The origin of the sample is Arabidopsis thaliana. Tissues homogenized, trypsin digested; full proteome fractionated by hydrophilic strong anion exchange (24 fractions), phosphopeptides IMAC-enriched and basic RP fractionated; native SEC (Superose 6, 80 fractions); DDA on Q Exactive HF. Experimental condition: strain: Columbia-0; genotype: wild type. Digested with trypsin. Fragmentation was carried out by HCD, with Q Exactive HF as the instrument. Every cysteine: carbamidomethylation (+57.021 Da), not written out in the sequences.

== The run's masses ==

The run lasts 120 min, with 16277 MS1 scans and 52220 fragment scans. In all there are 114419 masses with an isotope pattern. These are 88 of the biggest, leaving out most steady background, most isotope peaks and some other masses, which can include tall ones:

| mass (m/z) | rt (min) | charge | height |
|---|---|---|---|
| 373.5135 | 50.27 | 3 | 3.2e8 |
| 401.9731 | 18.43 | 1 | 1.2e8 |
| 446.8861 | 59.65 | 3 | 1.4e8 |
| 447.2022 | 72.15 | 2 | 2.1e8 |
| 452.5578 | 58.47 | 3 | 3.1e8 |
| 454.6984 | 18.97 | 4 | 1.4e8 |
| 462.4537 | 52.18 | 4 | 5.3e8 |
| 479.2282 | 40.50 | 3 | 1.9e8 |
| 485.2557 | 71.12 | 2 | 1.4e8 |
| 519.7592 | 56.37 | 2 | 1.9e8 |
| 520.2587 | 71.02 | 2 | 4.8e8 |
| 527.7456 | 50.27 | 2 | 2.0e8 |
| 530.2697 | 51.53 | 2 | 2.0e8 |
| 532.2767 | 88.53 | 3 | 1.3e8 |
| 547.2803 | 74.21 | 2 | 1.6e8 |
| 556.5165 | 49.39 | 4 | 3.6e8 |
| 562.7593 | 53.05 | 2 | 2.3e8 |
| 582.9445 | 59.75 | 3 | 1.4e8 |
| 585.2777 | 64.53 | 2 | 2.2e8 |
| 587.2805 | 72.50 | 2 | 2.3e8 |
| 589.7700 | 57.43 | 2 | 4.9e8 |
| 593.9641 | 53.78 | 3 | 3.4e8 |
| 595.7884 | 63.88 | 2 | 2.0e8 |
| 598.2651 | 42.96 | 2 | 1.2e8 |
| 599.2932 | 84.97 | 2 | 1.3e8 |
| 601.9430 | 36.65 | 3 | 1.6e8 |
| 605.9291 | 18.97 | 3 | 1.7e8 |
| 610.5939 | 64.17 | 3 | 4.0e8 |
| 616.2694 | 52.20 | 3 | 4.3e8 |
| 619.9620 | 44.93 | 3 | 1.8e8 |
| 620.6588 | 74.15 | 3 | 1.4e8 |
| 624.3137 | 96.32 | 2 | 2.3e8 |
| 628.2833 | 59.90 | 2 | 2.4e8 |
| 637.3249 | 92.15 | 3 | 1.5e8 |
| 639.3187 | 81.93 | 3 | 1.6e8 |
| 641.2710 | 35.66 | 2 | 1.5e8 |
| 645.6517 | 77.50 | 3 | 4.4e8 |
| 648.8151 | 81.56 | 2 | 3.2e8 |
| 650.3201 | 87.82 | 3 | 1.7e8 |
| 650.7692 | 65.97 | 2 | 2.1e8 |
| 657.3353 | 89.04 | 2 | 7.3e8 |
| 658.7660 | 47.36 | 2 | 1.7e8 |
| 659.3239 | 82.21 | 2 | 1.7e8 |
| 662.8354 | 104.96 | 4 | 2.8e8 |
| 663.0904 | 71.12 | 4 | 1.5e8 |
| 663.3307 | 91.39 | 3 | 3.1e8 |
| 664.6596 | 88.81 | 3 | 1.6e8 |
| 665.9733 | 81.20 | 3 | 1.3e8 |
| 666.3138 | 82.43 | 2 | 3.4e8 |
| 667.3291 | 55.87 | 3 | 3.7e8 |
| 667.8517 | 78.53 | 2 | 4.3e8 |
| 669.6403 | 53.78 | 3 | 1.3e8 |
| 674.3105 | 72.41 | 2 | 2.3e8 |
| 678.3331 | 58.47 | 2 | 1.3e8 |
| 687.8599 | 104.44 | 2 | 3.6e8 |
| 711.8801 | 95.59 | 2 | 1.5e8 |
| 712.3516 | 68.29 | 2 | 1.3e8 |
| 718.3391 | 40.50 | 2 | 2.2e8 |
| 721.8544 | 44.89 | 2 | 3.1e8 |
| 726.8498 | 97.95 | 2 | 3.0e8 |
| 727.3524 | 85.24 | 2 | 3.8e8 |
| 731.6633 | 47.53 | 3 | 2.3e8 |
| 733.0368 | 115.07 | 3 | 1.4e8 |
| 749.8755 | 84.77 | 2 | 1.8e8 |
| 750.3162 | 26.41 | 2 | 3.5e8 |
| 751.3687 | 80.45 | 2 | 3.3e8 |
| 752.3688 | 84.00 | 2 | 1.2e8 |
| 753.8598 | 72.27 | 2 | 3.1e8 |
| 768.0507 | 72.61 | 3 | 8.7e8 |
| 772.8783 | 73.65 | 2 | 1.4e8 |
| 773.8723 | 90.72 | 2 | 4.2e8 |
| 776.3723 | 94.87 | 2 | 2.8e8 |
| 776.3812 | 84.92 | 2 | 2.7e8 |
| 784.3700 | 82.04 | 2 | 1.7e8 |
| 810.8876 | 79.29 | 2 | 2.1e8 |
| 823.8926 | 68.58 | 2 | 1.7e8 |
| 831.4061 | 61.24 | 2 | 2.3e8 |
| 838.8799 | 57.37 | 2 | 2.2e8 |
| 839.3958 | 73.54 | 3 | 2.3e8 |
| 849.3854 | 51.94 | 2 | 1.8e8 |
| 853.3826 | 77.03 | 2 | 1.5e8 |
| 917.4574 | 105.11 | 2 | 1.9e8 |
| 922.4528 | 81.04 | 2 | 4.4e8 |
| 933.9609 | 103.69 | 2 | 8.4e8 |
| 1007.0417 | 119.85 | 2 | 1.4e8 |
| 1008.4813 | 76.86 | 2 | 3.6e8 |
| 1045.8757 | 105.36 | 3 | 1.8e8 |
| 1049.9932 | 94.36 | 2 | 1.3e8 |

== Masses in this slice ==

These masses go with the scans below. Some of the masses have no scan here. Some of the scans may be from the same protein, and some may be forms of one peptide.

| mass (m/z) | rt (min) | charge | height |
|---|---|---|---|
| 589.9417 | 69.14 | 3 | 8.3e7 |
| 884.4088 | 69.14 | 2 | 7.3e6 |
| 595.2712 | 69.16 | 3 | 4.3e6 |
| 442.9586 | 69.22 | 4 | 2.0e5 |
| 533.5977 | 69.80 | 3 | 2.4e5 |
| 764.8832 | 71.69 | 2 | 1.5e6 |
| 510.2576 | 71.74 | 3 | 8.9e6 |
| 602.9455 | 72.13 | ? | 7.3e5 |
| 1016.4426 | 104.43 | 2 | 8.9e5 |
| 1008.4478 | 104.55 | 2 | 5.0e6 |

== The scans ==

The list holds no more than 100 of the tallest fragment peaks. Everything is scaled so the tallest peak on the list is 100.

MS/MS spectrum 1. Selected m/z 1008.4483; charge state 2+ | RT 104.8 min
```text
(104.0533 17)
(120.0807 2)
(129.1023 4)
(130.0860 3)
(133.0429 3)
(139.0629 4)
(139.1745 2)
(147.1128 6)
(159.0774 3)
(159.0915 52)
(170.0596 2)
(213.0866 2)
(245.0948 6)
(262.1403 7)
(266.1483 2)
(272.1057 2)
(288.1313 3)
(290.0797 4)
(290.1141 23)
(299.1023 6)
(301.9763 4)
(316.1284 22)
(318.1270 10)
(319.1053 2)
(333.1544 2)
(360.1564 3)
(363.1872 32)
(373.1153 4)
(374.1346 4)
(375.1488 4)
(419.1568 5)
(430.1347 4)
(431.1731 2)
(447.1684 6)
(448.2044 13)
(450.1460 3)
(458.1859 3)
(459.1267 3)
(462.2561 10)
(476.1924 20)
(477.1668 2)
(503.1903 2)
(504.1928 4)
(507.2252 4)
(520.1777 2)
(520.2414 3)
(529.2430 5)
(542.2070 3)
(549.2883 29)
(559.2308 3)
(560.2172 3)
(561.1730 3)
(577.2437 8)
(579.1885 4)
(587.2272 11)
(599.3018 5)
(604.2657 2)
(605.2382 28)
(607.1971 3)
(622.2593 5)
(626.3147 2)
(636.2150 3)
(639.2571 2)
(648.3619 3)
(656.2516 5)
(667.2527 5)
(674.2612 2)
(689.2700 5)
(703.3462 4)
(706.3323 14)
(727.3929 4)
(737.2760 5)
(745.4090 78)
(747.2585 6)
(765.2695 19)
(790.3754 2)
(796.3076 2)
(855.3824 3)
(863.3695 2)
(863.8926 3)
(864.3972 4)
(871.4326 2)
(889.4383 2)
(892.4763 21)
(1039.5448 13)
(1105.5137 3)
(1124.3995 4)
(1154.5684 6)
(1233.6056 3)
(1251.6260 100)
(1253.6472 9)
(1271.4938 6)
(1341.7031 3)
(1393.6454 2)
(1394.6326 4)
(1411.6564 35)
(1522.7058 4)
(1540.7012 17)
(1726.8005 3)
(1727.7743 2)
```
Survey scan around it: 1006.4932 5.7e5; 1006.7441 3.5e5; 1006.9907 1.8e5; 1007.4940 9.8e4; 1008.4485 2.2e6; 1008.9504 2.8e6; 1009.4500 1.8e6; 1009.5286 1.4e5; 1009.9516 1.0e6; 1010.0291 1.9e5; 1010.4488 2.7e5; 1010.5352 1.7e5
Matched peaks: 147.1128 y1 | 262.1403 y2 | 363.1872 y3 | 462.2561 y4 | 549.2883 y5 | 648.3619 y6 | 745.4090 y7 | 892.4763 y8 | 1039.5448 y9 | 1154.5684 y10 | 1251.6260 y11 | 626.3147 y11++ | 1411.6564 y12 | 706.3323 y12++ | 1540.7012 y13 | 863.8926 y14++ | 159.0774 b2 | 290.1141 b3 | 476.1924 b4 | 605.2382 b5 | 765.2695 b6 | 1271.4938 b10 | 129.1023 y1-H2O | 130.0860 y1-NH3 | 727.3929 y7-H2O | 1233.6056 y11-H2O | 1393.6454 y12-H2O | 1394.6326 y12-NH3 | 855.3824 y14-NH3++ | 272.1057 b3-H2O | 458.1859 b4-H2O | 587.2272 b5-H2O | 747.2585 b6-H2O | 448.2044 a4 | 577.2437 a5 | 737.2760 a6 | 213.0866 PD internal | 290.0797 EC internal | 316.1284 WE internal | 318.1270 MW internal | 360.1564 PDF internal | 373.1153 CPD internal | 375.1488 GMW internal | 447.1684 MWE internal | 504.1928 GMWE internal | 507.2252 PDFF internal | 599.3018 PVSVTD internal | 607.1971 MWEC internal | 703.3462 PDFFPV internal | 104.0533 imm. M | 120.0807 imm. F | 133.0429 imm. C(cam) | 159.0915 imm. W | 864.3972 y14++ isotope
Peptide candidates: {"TGMWECPDFFPVSVTDK": 0.99}

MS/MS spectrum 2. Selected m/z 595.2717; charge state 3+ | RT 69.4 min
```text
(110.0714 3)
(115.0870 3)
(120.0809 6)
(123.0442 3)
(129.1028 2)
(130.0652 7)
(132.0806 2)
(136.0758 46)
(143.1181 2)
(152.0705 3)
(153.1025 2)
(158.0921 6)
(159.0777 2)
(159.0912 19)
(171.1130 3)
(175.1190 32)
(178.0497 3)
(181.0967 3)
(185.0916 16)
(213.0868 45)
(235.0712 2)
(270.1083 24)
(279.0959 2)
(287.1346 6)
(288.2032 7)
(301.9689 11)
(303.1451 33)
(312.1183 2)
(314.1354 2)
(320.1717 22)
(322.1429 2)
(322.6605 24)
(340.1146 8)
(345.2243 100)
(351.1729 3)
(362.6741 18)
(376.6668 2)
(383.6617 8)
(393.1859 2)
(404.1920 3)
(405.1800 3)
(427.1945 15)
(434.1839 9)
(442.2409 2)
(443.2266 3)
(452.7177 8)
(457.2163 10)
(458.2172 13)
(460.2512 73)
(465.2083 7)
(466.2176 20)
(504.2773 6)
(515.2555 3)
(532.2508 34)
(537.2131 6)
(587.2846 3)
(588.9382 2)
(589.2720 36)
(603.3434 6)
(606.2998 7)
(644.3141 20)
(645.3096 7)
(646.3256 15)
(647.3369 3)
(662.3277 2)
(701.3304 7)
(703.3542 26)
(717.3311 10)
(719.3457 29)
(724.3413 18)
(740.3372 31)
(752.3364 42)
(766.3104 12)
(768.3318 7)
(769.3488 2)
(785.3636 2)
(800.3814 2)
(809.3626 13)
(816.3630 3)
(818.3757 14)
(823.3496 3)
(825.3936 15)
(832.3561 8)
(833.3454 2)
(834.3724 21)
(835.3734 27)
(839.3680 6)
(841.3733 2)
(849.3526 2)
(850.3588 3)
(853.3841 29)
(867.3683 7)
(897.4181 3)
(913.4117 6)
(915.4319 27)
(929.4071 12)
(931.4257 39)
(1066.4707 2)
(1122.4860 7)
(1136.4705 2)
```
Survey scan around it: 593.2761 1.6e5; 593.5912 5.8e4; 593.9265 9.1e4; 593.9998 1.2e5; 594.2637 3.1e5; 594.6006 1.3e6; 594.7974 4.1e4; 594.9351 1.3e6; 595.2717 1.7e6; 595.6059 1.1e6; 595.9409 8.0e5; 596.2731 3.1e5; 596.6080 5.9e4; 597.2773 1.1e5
Matched peaks: 175.1190 y1 | 288.2032 y2 | 345.2243 y3 | 460.2512 y4 | 662.3277 y5 | 719.3457 y6 | 834.3724 y7 | 931.4257 y8 | 466.2176 y8++ | 320.1717 b2 | 532.2508 b4 | 589.2720 b5 | 752.3364 b6 | 853.3841 b7 | 427.1945 b7++ | 1122.4860 b10 | 158.0921 y1-NH3 | 442.2409 y4-H2O | 443.2266 y4-NH3 | 644.3141 y5-H2O | 322.6605 y5-H2O++ | 701.3304 y6-H2O | 351.1729 y6-H2O++ | 816.3630 y7-H2O | 913.4117 y8-H2O | 457.2163 y8-H2O++ | 303.1451 b2-NH3 | 835.3734 b7-H2O | 724.3413 a6 | 825.3936 a7 | 143.1181 GL-CO internal | 171.1130 GL internal | 185.0916 PD-CO internal | 213.0868 PD internal | 270.1083 PDG internal | 314.1354 TPD internal | 136.0758 imm. Y | 159.0912 imm. W
Peptide candidates: {"YRPDGYTPDGW[Oxidation]DGLR": 0.75}

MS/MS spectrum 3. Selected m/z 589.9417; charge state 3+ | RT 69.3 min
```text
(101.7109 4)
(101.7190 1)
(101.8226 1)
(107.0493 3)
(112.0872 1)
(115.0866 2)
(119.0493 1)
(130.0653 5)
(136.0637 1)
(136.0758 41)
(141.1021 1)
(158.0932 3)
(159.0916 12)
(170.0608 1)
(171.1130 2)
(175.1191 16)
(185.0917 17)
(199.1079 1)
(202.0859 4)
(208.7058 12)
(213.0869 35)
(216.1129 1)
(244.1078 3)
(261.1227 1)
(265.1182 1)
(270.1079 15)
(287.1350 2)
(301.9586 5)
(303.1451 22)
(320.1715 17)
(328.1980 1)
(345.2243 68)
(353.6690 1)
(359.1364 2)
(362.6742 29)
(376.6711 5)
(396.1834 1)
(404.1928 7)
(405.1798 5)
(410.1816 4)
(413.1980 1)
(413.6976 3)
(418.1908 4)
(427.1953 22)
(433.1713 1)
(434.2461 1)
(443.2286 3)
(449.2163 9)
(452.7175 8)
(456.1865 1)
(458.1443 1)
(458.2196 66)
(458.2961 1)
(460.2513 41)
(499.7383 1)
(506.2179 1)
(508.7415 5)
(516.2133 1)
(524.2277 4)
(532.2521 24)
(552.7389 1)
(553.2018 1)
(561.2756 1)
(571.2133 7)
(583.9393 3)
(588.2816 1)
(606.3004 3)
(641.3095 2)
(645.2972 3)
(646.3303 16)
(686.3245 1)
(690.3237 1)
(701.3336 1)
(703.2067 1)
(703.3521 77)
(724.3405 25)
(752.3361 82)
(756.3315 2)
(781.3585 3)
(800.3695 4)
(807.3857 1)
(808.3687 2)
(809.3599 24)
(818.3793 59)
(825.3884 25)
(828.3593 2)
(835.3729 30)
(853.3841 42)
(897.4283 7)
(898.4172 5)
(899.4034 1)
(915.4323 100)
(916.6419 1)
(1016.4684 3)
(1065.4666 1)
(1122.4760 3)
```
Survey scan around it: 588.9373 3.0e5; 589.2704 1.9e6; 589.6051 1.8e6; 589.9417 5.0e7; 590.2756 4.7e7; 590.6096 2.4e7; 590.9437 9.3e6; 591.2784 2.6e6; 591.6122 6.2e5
Matched peaks: 175.1191 y1 | 345.2243 y3 | 460.2513 y4 | 646.3303 y5 | 703.3521 y6 | 818.3793 y7 | 915.4323 y8 | 458.2196 y8++ | 508.7415 y9++ | 320.1715 b2 | 532.2521 b4 | 752.3361 b6 | 376.6711 b6++ | 853.3841 b7 | 427.1953 b7++ | 1065.4666 b9 | 1122.4760 b10 | 158.0932 y1-NH3 | 328.1980 y3-NH3 | 443.2286 y4-NH3 | 686.3245 y6-NH3 | 800.3695 y7-H2O | 897.4283 y8-H2O | 449.2163 y8-H2O++ | 499.7383 y9-H2O++ | 303.1451 b2-NH3 | 835.3729 b7-H2O | 418.1908 b7-H2O++ | 524.2277 b9-H2O++ | 552.7389 b10-H2O++ | 724.3405 a6 | 825.3884 a7 | 583.9393 p-H2O+++ | 171.1130 GL internal | 185.0917 PD-CO internal | 199.1079 TP internal | 213.0869 PD internal | 216.1129 GW-CO internal | 244.1078 GW internal | 265.1182 YT internal | 270.1079 PDG internal | 359.1364 DGW internal | 433.1713 PDGY internal | 456.1865 PDGW internal | 571.2133 PDGWD internal | 112.0872 imm. R-NH3 | 136.0758 imm. Y | 159.0916 imm. W
Peptide candidates: {"YRPDGYTPDGWDGLR": 0.99}

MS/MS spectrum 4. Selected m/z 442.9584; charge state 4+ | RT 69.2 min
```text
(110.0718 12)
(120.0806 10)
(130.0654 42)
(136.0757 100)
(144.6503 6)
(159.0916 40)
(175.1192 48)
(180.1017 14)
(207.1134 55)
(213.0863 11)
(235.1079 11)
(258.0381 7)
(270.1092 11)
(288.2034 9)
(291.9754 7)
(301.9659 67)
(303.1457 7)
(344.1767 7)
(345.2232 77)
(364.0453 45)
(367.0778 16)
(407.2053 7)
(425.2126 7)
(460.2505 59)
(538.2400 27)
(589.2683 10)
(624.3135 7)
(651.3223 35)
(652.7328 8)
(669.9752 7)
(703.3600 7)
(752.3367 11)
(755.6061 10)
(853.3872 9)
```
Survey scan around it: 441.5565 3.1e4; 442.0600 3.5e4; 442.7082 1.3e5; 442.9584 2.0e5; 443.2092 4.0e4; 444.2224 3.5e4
Matched peaks: 175.1192 y1 | 288.2034 y2 | 345.2232 y3 | 460.2505 y4 | 703.3600 y6 | 589.2683 b5 | 752.3367 b6 | 853.3872 b7 | 303.1457 b2-NH3 | 213.0863 PD internal | 270.1092 PDG internal | 136.0757 imm. Y | 159.0916 imm. W
Peptide candidates: {"YRPDGYTPDGWDGLR isolated at M+1": 0.99}

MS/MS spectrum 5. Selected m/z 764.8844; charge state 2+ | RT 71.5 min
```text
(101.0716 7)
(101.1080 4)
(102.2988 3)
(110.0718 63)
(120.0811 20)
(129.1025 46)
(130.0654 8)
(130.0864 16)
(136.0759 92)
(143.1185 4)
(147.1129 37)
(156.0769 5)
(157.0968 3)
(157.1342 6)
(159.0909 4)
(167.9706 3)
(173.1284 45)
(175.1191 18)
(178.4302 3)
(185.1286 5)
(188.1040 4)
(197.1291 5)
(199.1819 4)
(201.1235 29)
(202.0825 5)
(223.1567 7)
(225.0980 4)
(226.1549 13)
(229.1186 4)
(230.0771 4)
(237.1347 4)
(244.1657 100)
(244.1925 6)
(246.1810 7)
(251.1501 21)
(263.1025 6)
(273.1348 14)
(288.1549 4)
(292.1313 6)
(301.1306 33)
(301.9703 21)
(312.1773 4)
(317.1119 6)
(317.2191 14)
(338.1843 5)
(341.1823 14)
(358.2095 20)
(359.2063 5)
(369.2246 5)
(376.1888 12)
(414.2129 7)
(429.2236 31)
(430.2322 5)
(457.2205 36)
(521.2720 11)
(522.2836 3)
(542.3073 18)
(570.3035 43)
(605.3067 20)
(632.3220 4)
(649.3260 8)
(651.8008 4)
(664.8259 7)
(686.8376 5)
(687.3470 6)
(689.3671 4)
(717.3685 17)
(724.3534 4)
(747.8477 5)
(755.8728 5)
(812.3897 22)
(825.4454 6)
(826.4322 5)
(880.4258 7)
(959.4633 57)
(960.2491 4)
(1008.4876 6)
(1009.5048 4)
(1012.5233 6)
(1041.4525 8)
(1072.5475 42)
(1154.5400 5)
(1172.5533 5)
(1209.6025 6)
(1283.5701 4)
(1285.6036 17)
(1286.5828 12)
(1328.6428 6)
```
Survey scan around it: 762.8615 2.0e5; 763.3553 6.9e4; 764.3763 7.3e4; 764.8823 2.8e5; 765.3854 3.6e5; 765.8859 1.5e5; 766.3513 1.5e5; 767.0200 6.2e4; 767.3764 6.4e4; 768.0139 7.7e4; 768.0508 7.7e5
Matched peaks: 147.1129 y1 | 244.1657 y2 | 358.2095 y3 | 521.2720 y4 | 649.3260 y5 | 812.3897 y6 | 959.4633 y7 | 1072.5475 y8 | 1209.6025 y9 | 605.3067 y9++ | 686.8376 y10++ | 157.0968 b2 | 457.2205 b4 | 570.3035 b5 | 717.3685 b6 | 880.4258 b7 | 1008.4876 b8 | 1285.6036 b10 | 130.0864 y1-NH3 | 226.1549 y2-H2O | 341.1823 y3-NH3 | 1154.5400 b9-NH3 | 129.1025 a2 | 429.2236 a4 | 542.3073 a5 | 755.8728 p-H2O++ | 223.1567 HL-CO internal | 251.1501 HL internal | 273.1348 YH-CO internal | 292.1313 YQ internal | 301.1306 YH internal | 414.2129 YHL internal | 101.0716 imm. Q | 101.1080 imm. K | 110.0718 imm. H | 120.0811 imm. F | 136.0759 imm. Y
Peptide candidates: {"GVYHLFYQYNPK": 0.99}

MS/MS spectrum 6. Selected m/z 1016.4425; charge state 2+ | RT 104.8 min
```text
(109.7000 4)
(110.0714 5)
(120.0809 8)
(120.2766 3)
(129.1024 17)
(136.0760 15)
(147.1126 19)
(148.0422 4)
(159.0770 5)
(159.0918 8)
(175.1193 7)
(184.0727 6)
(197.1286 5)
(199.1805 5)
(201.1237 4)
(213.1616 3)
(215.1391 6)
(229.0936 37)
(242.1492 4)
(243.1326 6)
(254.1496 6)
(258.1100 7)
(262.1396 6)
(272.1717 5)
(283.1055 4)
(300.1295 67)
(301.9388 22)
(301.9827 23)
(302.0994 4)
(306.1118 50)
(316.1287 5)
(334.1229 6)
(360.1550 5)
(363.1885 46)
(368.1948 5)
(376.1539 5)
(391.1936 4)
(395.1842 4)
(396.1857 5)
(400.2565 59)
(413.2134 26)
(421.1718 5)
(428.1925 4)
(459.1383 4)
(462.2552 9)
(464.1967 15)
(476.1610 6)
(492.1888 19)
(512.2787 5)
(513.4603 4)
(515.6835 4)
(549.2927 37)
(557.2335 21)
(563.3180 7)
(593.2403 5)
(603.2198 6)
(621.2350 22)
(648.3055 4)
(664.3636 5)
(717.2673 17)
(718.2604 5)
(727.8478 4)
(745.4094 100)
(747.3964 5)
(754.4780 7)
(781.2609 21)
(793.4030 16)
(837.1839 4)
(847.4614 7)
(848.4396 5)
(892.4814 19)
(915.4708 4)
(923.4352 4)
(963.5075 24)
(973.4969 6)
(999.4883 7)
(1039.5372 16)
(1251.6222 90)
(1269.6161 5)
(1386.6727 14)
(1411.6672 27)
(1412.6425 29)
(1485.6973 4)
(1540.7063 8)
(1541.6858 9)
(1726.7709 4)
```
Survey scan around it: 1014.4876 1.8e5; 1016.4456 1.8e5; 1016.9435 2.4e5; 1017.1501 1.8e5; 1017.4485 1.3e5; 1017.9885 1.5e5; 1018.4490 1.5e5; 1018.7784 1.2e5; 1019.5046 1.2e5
Against scan 1, the neutral mass is about 15.99 Da heavier. Recurring here: that scan's y4, y5, y7, y8, y9, y11, y12 and y13. Moved by the same mass: that scan's b4 to 492.1888, b5 to 621.2350, b6 to 781.2609.
Matched peaks: 147.1126 y1 | 262.1396 y2 | 363.1885 y3 | 462.2552 y4 | 549.2927 y5 | 745.4094 y7 | 892.4814 y8 | 1039.5372 y9 | 1251.6222 y11 | 1411.6672 y12 | 1540.7063 y13 | 1726.7709 y14 | 159.0770 b2 | 306.1118 b3 | 492.1888 b4 | 621.2350 b5 | 781.2609 b6 | 129.1024 y1-H2O | 428.1925 b4-CH4SO | 557.2335 b5-CH4SO | 603.2198 b5-H2O | 717.2673 b6-CH4SO | 464.1967 a4 | 593.2403 a5 | 197.1286 PV internal | 201.1237 VT internal | 316.1287 WE internal | 334.1229 M[Oxidation]W internal | 360.1550 PDF internal | 476.1610 WEC internal | 120.0809 imm. F | 159.0918 imm. W
Peptide candidates: {"TGM[Oxidation]WECPDFFPVSVTDK": 0.99}

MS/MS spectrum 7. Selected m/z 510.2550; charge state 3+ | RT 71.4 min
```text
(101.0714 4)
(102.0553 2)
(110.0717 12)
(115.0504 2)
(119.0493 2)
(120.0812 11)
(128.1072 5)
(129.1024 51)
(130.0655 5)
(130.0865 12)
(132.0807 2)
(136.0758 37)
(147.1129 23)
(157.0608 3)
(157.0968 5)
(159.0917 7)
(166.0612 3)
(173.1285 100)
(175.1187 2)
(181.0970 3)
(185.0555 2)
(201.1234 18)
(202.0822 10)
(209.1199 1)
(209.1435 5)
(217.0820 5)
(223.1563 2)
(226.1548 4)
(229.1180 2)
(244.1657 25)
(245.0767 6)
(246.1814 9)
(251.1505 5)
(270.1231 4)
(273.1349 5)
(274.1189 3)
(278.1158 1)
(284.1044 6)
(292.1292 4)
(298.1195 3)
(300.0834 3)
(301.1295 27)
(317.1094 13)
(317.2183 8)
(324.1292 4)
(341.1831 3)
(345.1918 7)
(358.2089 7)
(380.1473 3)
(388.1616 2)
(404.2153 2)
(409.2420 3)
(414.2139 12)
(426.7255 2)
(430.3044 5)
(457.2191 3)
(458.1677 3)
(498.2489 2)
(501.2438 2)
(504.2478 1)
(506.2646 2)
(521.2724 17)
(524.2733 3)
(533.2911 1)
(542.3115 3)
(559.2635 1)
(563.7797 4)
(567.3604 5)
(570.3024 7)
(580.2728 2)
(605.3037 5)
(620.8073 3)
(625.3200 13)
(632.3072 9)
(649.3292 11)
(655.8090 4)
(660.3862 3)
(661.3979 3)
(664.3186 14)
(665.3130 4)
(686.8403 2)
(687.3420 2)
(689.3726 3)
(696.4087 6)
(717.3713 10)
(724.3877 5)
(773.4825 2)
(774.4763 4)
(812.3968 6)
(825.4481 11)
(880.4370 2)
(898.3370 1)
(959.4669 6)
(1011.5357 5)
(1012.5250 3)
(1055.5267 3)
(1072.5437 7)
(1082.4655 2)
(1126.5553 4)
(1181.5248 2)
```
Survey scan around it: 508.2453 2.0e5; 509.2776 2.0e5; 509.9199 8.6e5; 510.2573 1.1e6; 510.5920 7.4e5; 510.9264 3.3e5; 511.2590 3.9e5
Same neutral mass as scan 5, in a different charge state and at about the same time. Shared peaks include that scan's y3, y4, y5, y6, y7, y8, y9++ and y10++.
Matched peaks: 147.1129 y1 | 244.1657 y2 | 358.2089 y3 | 521.2724 y4 | 649.3292 y5 | 812.3968 y6 | 959.4669 y7 | 1072.5437 y8 | 605.3037 y9++ | 686.8403 y10++ | 157.0968 b2 | 457.2191 b4 | 570.3024 b5 | 717.3713 b6 | 880.4370 b7 | 130.0865 y1-NH3 | 226.1548 y2-H2O | 341.1831 y3-NH3 | 632.3072 y5-NH3 | 1055.5267 y8-NH3 | 129.1024 a2 | 542.3115 a5 | 689.3726 a6 | 504.2478 p-H2O+++ | 414.2139 YHL internal | 101.0714 imm. Q | 110.0717 imm. H | 120.0812 imm. F | 136.0758 imm. Y | 687.3420 y10++ isotope
Peptide candidates: {"GVYHLFYQYNPK": 0.90}
Likely also present: SLSNDWEEHLAVK (3+, m/z 509.92): 201.1234 b2 | 246.1814 y2 | 317.2183 y3 | 430.3044 y4 | 567.3604 y5 | 696.4087 y6 | 825.4481 y7 | 1126.5553 y9

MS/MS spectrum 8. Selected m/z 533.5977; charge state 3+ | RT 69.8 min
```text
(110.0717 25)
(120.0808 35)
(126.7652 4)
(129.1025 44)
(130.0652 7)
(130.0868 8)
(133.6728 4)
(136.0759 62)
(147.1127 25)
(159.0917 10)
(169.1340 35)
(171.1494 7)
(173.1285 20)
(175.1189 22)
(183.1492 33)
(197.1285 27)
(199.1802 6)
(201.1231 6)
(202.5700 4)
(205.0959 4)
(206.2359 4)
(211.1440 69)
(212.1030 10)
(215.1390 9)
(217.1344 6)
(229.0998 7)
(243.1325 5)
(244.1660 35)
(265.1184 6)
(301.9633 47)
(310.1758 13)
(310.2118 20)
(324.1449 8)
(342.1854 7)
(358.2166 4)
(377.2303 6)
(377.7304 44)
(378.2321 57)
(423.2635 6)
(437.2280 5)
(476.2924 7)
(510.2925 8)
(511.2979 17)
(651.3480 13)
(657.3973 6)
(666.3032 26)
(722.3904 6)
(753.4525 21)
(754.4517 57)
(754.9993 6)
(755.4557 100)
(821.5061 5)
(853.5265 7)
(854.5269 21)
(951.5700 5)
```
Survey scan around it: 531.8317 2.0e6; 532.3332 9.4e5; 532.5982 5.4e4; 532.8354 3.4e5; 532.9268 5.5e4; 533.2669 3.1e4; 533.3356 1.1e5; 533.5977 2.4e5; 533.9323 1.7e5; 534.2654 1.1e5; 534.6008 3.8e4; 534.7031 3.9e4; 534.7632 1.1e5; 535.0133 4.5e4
Matched peaks: 147.1127 y1 | 310.1758 y2 | 423.2635 y3 | 651.3480 y5 | 722.3904 y6 | 324.1449 b2 | 437.2280 b3 | 666.3032 b5 | 129.1025 y1-H2O | 130.0868 y1-NH3 | 110.0717 imm. H | 136.0759 imm. Y | 159.0917 imm. W
Peptide candidates: {"HWINDPNAPMLYK": 0.99}

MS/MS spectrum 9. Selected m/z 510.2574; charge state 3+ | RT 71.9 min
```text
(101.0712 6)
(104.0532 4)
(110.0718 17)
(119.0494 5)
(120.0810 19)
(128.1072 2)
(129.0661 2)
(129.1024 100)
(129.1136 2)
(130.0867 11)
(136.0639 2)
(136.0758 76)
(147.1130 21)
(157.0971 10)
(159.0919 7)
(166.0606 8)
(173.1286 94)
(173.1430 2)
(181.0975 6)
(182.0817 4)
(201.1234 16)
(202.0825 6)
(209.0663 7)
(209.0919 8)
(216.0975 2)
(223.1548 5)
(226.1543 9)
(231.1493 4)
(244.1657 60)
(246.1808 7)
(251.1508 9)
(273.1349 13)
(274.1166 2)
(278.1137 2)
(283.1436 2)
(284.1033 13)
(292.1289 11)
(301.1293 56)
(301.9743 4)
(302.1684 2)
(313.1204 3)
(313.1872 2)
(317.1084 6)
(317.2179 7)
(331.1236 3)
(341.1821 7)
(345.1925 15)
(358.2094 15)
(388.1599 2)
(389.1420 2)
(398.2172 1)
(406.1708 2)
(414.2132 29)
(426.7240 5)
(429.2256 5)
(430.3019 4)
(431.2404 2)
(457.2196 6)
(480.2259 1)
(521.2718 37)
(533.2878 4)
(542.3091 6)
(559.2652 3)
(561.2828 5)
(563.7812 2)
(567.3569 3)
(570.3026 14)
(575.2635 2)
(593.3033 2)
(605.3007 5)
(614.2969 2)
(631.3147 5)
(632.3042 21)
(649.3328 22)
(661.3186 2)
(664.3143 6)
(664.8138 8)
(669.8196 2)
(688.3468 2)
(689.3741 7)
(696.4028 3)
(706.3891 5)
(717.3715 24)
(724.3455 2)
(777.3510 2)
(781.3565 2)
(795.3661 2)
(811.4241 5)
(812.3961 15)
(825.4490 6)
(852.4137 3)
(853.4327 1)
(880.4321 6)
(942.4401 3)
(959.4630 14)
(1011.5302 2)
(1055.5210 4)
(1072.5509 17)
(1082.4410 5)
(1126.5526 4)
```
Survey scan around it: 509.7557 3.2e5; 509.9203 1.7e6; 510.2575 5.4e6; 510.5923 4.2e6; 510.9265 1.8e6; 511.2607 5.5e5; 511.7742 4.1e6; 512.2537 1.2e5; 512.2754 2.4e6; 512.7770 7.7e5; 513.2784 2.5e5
The same neutral mass as scan 5, in a different charge state and at about the same time. Shared peaks include that scan's y2, y3, y4, y5, y6, y7, y8 and y9++.
Matched peaks: 147.1130 y1 | 244.1657 y2 | 358.2094 y3 | 521.2718 y4 | 649.3328 y5 | 812.3961 y6 | 959.4630 y7 | 1072.5509 y8 | 605.3007 y9++ | 157.0971 b2 | 457.2196 b4 | 570.3026 b5 | 717.3715 b6 | 880.4321 b7 | 130.0867 y1-NH3 | 226.1543 y2-H2O | 341.1821 y3-NH3 | 632.3042 y5-NH3 | 795.3661 y6-NH3 | 942.4401 y7-NH3 | 1055.5210 y8-NH3 | 129.1024 a2 | 429.2256 a4 | 542.3091 a5 | 689.3741 a6 | 223.1548 HL-CO internal | 251.1508 HL internal | 273.1349 YH-CO internal | 278.1137 YN internal | 292.1289 YQ internal | 301.1293 YH internal | 398.2172 HLF internal | 406.1708 QYN internal | 414.2132 YHL internal | 561.2828 YHLF internal | 101.0712 imm. Q | 110.0718 imm. H | 120.0810 imm. F | 136.0758 imm. Y
Peptide candidates: {"GVYHLFYQYNPK": 0.99}
Likely also present: SLSNDWEEHLAVK (3+, m/z 509.92): 201.1234 b2 | 246.1808 y2 | 317.2179 y3 | 430.3019 y4 | 696.4028 y6 | 825.4490 y7 | 1011.5302 y8 | 1126.5526 y9

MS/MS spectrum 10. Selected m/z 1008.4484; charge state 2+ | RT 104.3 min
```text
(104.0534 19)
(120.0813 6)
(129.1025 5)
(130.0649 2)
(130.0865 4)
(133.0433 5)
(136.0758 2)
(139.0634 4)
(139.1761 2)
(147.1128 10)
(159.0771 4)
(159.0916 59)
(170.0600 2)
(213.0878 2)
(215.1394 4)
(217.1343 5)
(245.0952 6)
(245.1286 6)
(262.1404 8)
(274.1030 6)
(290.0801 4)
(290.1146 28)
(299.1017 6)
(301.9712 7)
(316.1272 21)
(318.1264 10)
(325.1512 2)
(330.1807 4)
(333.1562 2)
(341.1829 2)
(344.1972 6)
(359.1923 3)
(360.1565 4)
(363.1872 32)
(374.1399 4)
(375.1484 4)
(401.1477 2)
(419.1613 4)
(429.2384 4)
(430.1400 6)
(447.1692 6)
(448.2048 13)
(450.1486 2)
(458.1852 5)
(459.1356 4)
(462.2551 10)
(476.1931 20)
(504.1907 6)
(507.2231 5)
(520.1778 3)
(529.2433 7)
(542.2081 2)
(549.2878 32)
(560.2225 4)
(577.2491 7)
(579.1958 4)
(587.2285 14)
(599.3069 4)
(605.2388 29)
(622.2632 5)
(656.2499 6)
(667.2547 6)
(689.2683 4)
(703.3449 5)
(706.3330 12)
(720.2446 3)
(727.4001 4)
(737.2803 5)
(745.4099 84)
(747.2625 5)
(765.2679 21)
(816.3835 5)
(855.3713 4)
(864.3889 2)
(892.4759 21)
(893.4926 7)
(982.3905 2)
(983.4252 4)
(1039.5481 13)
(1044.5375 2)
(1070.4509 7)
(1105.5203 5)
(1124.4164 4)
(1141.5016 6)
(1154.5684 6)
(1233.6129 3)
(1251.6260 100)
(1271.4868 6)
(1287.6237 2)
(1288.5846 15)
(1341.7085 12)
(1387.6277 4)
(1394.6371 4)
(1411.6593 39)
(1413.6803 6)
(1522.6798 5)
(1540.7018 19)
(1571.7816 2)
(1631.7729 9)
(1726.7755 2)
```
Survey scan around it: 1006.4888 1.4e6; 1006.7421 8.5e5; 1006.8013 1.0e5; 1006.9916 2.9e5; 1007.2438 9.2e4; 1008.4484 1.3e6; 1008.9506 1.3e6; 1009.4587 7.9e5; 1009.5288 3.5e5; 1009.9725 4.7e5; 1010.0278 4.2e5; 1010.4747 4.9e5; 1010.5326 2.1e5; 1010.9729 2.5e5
Same precursor as scan 1. Shared peaks include scan 1's y7, y8, y9, y10, y11, y12, y12++ and y13.
Matched peaks: 147.1128 y1 | 262.1404 y2 | 363.1872 y3 | 462.2551 y4 | 549.2878 y5 | 745.4099 y7 | 892.4759 y8 | 1039.5481 y9 | 1154.5684 y10 | 1251.6260 y11 | 1411.6593 y12 | 706.3330 y12++ | 1540.7018 y13 | 1726.7755 y14 | 159.0771 b2 | 290.1146 b3 | 476.1931 b4 | 605.2388 b5 | 765.2679 b6 | 1124.4164 b9 | 1271.4868 b10 | 129.1025 y1-H2O | 130.0865 y1-NH3 | 727.4001 y7-H2O | 1233.6129 y11-H2O | 1394.6371 y12-NH3 | 1522.6798 y13-H2O | 855.3713 y14-NH3++ | 458.1852 b4-H2O | 587.2285 b5-H2O | 747.2625 b6-H2O | 448.2048 a4 | 213.0878 PD internal | 217.1343 FP-CO internal | 245.1286 FP internal | 290.0801 EC internal | 316.1272 WE internal | 318.1264 MW internal | 344.1972 FPV internal | 360.1565 PDF internal | 375.1484 GMW internal | 447.1692 MWE internal | 504.1907 GMWE internal | 507.2231 PDFF internal | 599.3069 PVSVTD internal | 703.3449 PDFFPV internal | 104.0534 imm. M | 120.0813 imm. F | 133.0433 imm. C(cam) | 159.0916 imm. W
Peptide candidates: {"TGMWECPDFFPVSVTDK": 0.99}

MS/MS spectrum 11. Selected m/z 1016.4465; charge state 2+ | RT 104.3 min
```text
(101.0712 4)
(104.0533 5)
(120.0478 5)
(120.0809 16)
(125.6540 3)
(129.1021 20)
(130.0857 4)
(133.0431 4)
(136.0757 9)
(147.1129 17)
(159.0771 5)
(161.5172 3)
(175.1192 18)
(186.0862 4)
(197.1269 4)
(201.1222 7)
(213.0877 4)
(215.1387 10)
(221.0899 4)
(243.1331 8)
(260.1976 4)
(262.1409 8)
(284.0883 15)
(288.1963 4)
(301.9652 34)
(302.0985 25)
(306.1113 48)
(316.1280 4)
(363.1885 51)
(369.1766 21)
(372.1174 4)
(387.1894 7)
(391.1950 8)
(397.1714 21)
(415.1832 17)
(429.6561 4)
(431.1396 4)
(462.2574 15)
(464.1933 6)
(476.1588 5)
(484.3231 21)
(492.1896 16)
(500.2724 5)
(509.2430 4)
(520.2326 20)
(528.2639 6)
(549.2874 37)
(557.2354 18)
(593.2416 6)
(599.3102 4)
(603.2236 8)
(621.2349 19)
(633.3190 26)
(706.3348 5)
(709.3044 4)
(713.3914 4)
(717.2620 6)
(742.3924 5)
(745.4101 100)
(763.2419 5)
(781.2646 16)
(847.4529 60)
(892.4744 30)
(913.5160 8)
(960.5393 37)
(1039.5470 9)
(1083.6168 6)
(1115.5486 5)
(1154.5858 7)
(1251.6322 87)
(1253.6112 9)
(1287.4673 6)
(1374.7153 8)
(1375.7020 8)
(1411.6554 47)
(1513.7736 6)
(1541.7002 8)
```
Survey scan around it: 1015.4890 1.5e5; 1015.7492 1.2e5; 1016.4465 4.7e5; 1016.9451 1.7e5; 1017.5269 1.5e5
Same precursor as scan 6. Shared peaks include scan 6's y3, y4, y5, y7, y8, y9, y11 and y12.
Matched peaks: 147.1129 y1 | 262.1409 y2 | 363.1885 y3 | 462.2574 y4 | 549.2874 y5 | 745.4101 y7 | 892.4744 y8 | 1039.5470 y9 | 1154.5858 y10 | 1251.6322 y11 | 1411.6554 y12 | 706.3348 y12++ | 159.0771 b2 | 306.1113 b3 | 492.1896 b4 | 621.2349 b5 | 781.2646 b6 | 1287.4673 b10 | 129.1021 y1-H2O | 130.0857 y1-NH3 | 557.2354 b5-CH4SO | 603.2236 b5-H2O | 717.2620 b6-CH4SO | 763.2419 b6-H2O | 464.1933 a4 | 593.2416 a5 | 197.1269 PV internal | 201.1222 VT internal | 213.0877 PD internal | 316.1280 WE internal | 476.1588 WEC internal | 104.0533 imm. M | 120.0809 imm. F | 133.0431 imm. C(cam)
Peptide candidates: {"TGM[Oxidation]WECPDFFPVSVTDK": 0.99}

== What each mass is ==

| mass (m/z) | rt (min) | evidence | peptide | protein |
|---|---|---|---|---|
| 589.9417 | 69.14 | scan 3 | YRPDGYTPDGWDGLR | CWINV2 |
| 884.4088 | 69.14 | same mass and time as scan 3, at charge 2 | YRPDGYTPDGWDGLR | CWINV2 |
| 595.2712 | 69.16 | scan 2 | YRPDGYTPDGW[Oxidation]DGLR (uncertain) | CWINV2, if the peptide is right |
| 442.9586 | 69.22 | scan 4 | YRPDGYTPDGWDGLR isolated at M+1 | CWINV2 |
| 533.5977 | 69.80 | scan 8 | HWINDPNAPMLYK | CWINV2 |
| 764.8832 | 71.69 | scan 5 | GVYHLFYQYNPK | CWINV2 |
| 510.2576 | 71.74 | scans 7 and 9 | GVYHLFYQYNPK | CWINV2 |
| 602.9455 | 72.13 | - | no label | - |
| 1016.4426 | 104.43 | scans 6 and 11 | TGM[Oxidation]WECPDFFPVSVTDK | CWINV2 |
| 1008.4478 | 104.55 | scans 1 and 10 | TGMWECPDFFPVSVTDK | CWINV2 |

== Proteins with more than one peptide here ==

- Scans 1, 3, 4, 5, 6, 7, 8, 9, 10 and 11: 4 peptides of Beta-fructofuranosidase, insoluble isoenzyme CWINV2 (CWINV2, Q1PEF8). These scans cover residues 58-82, 237-253 and 294-308 of its 590 residues. Scan 2 may belong here too.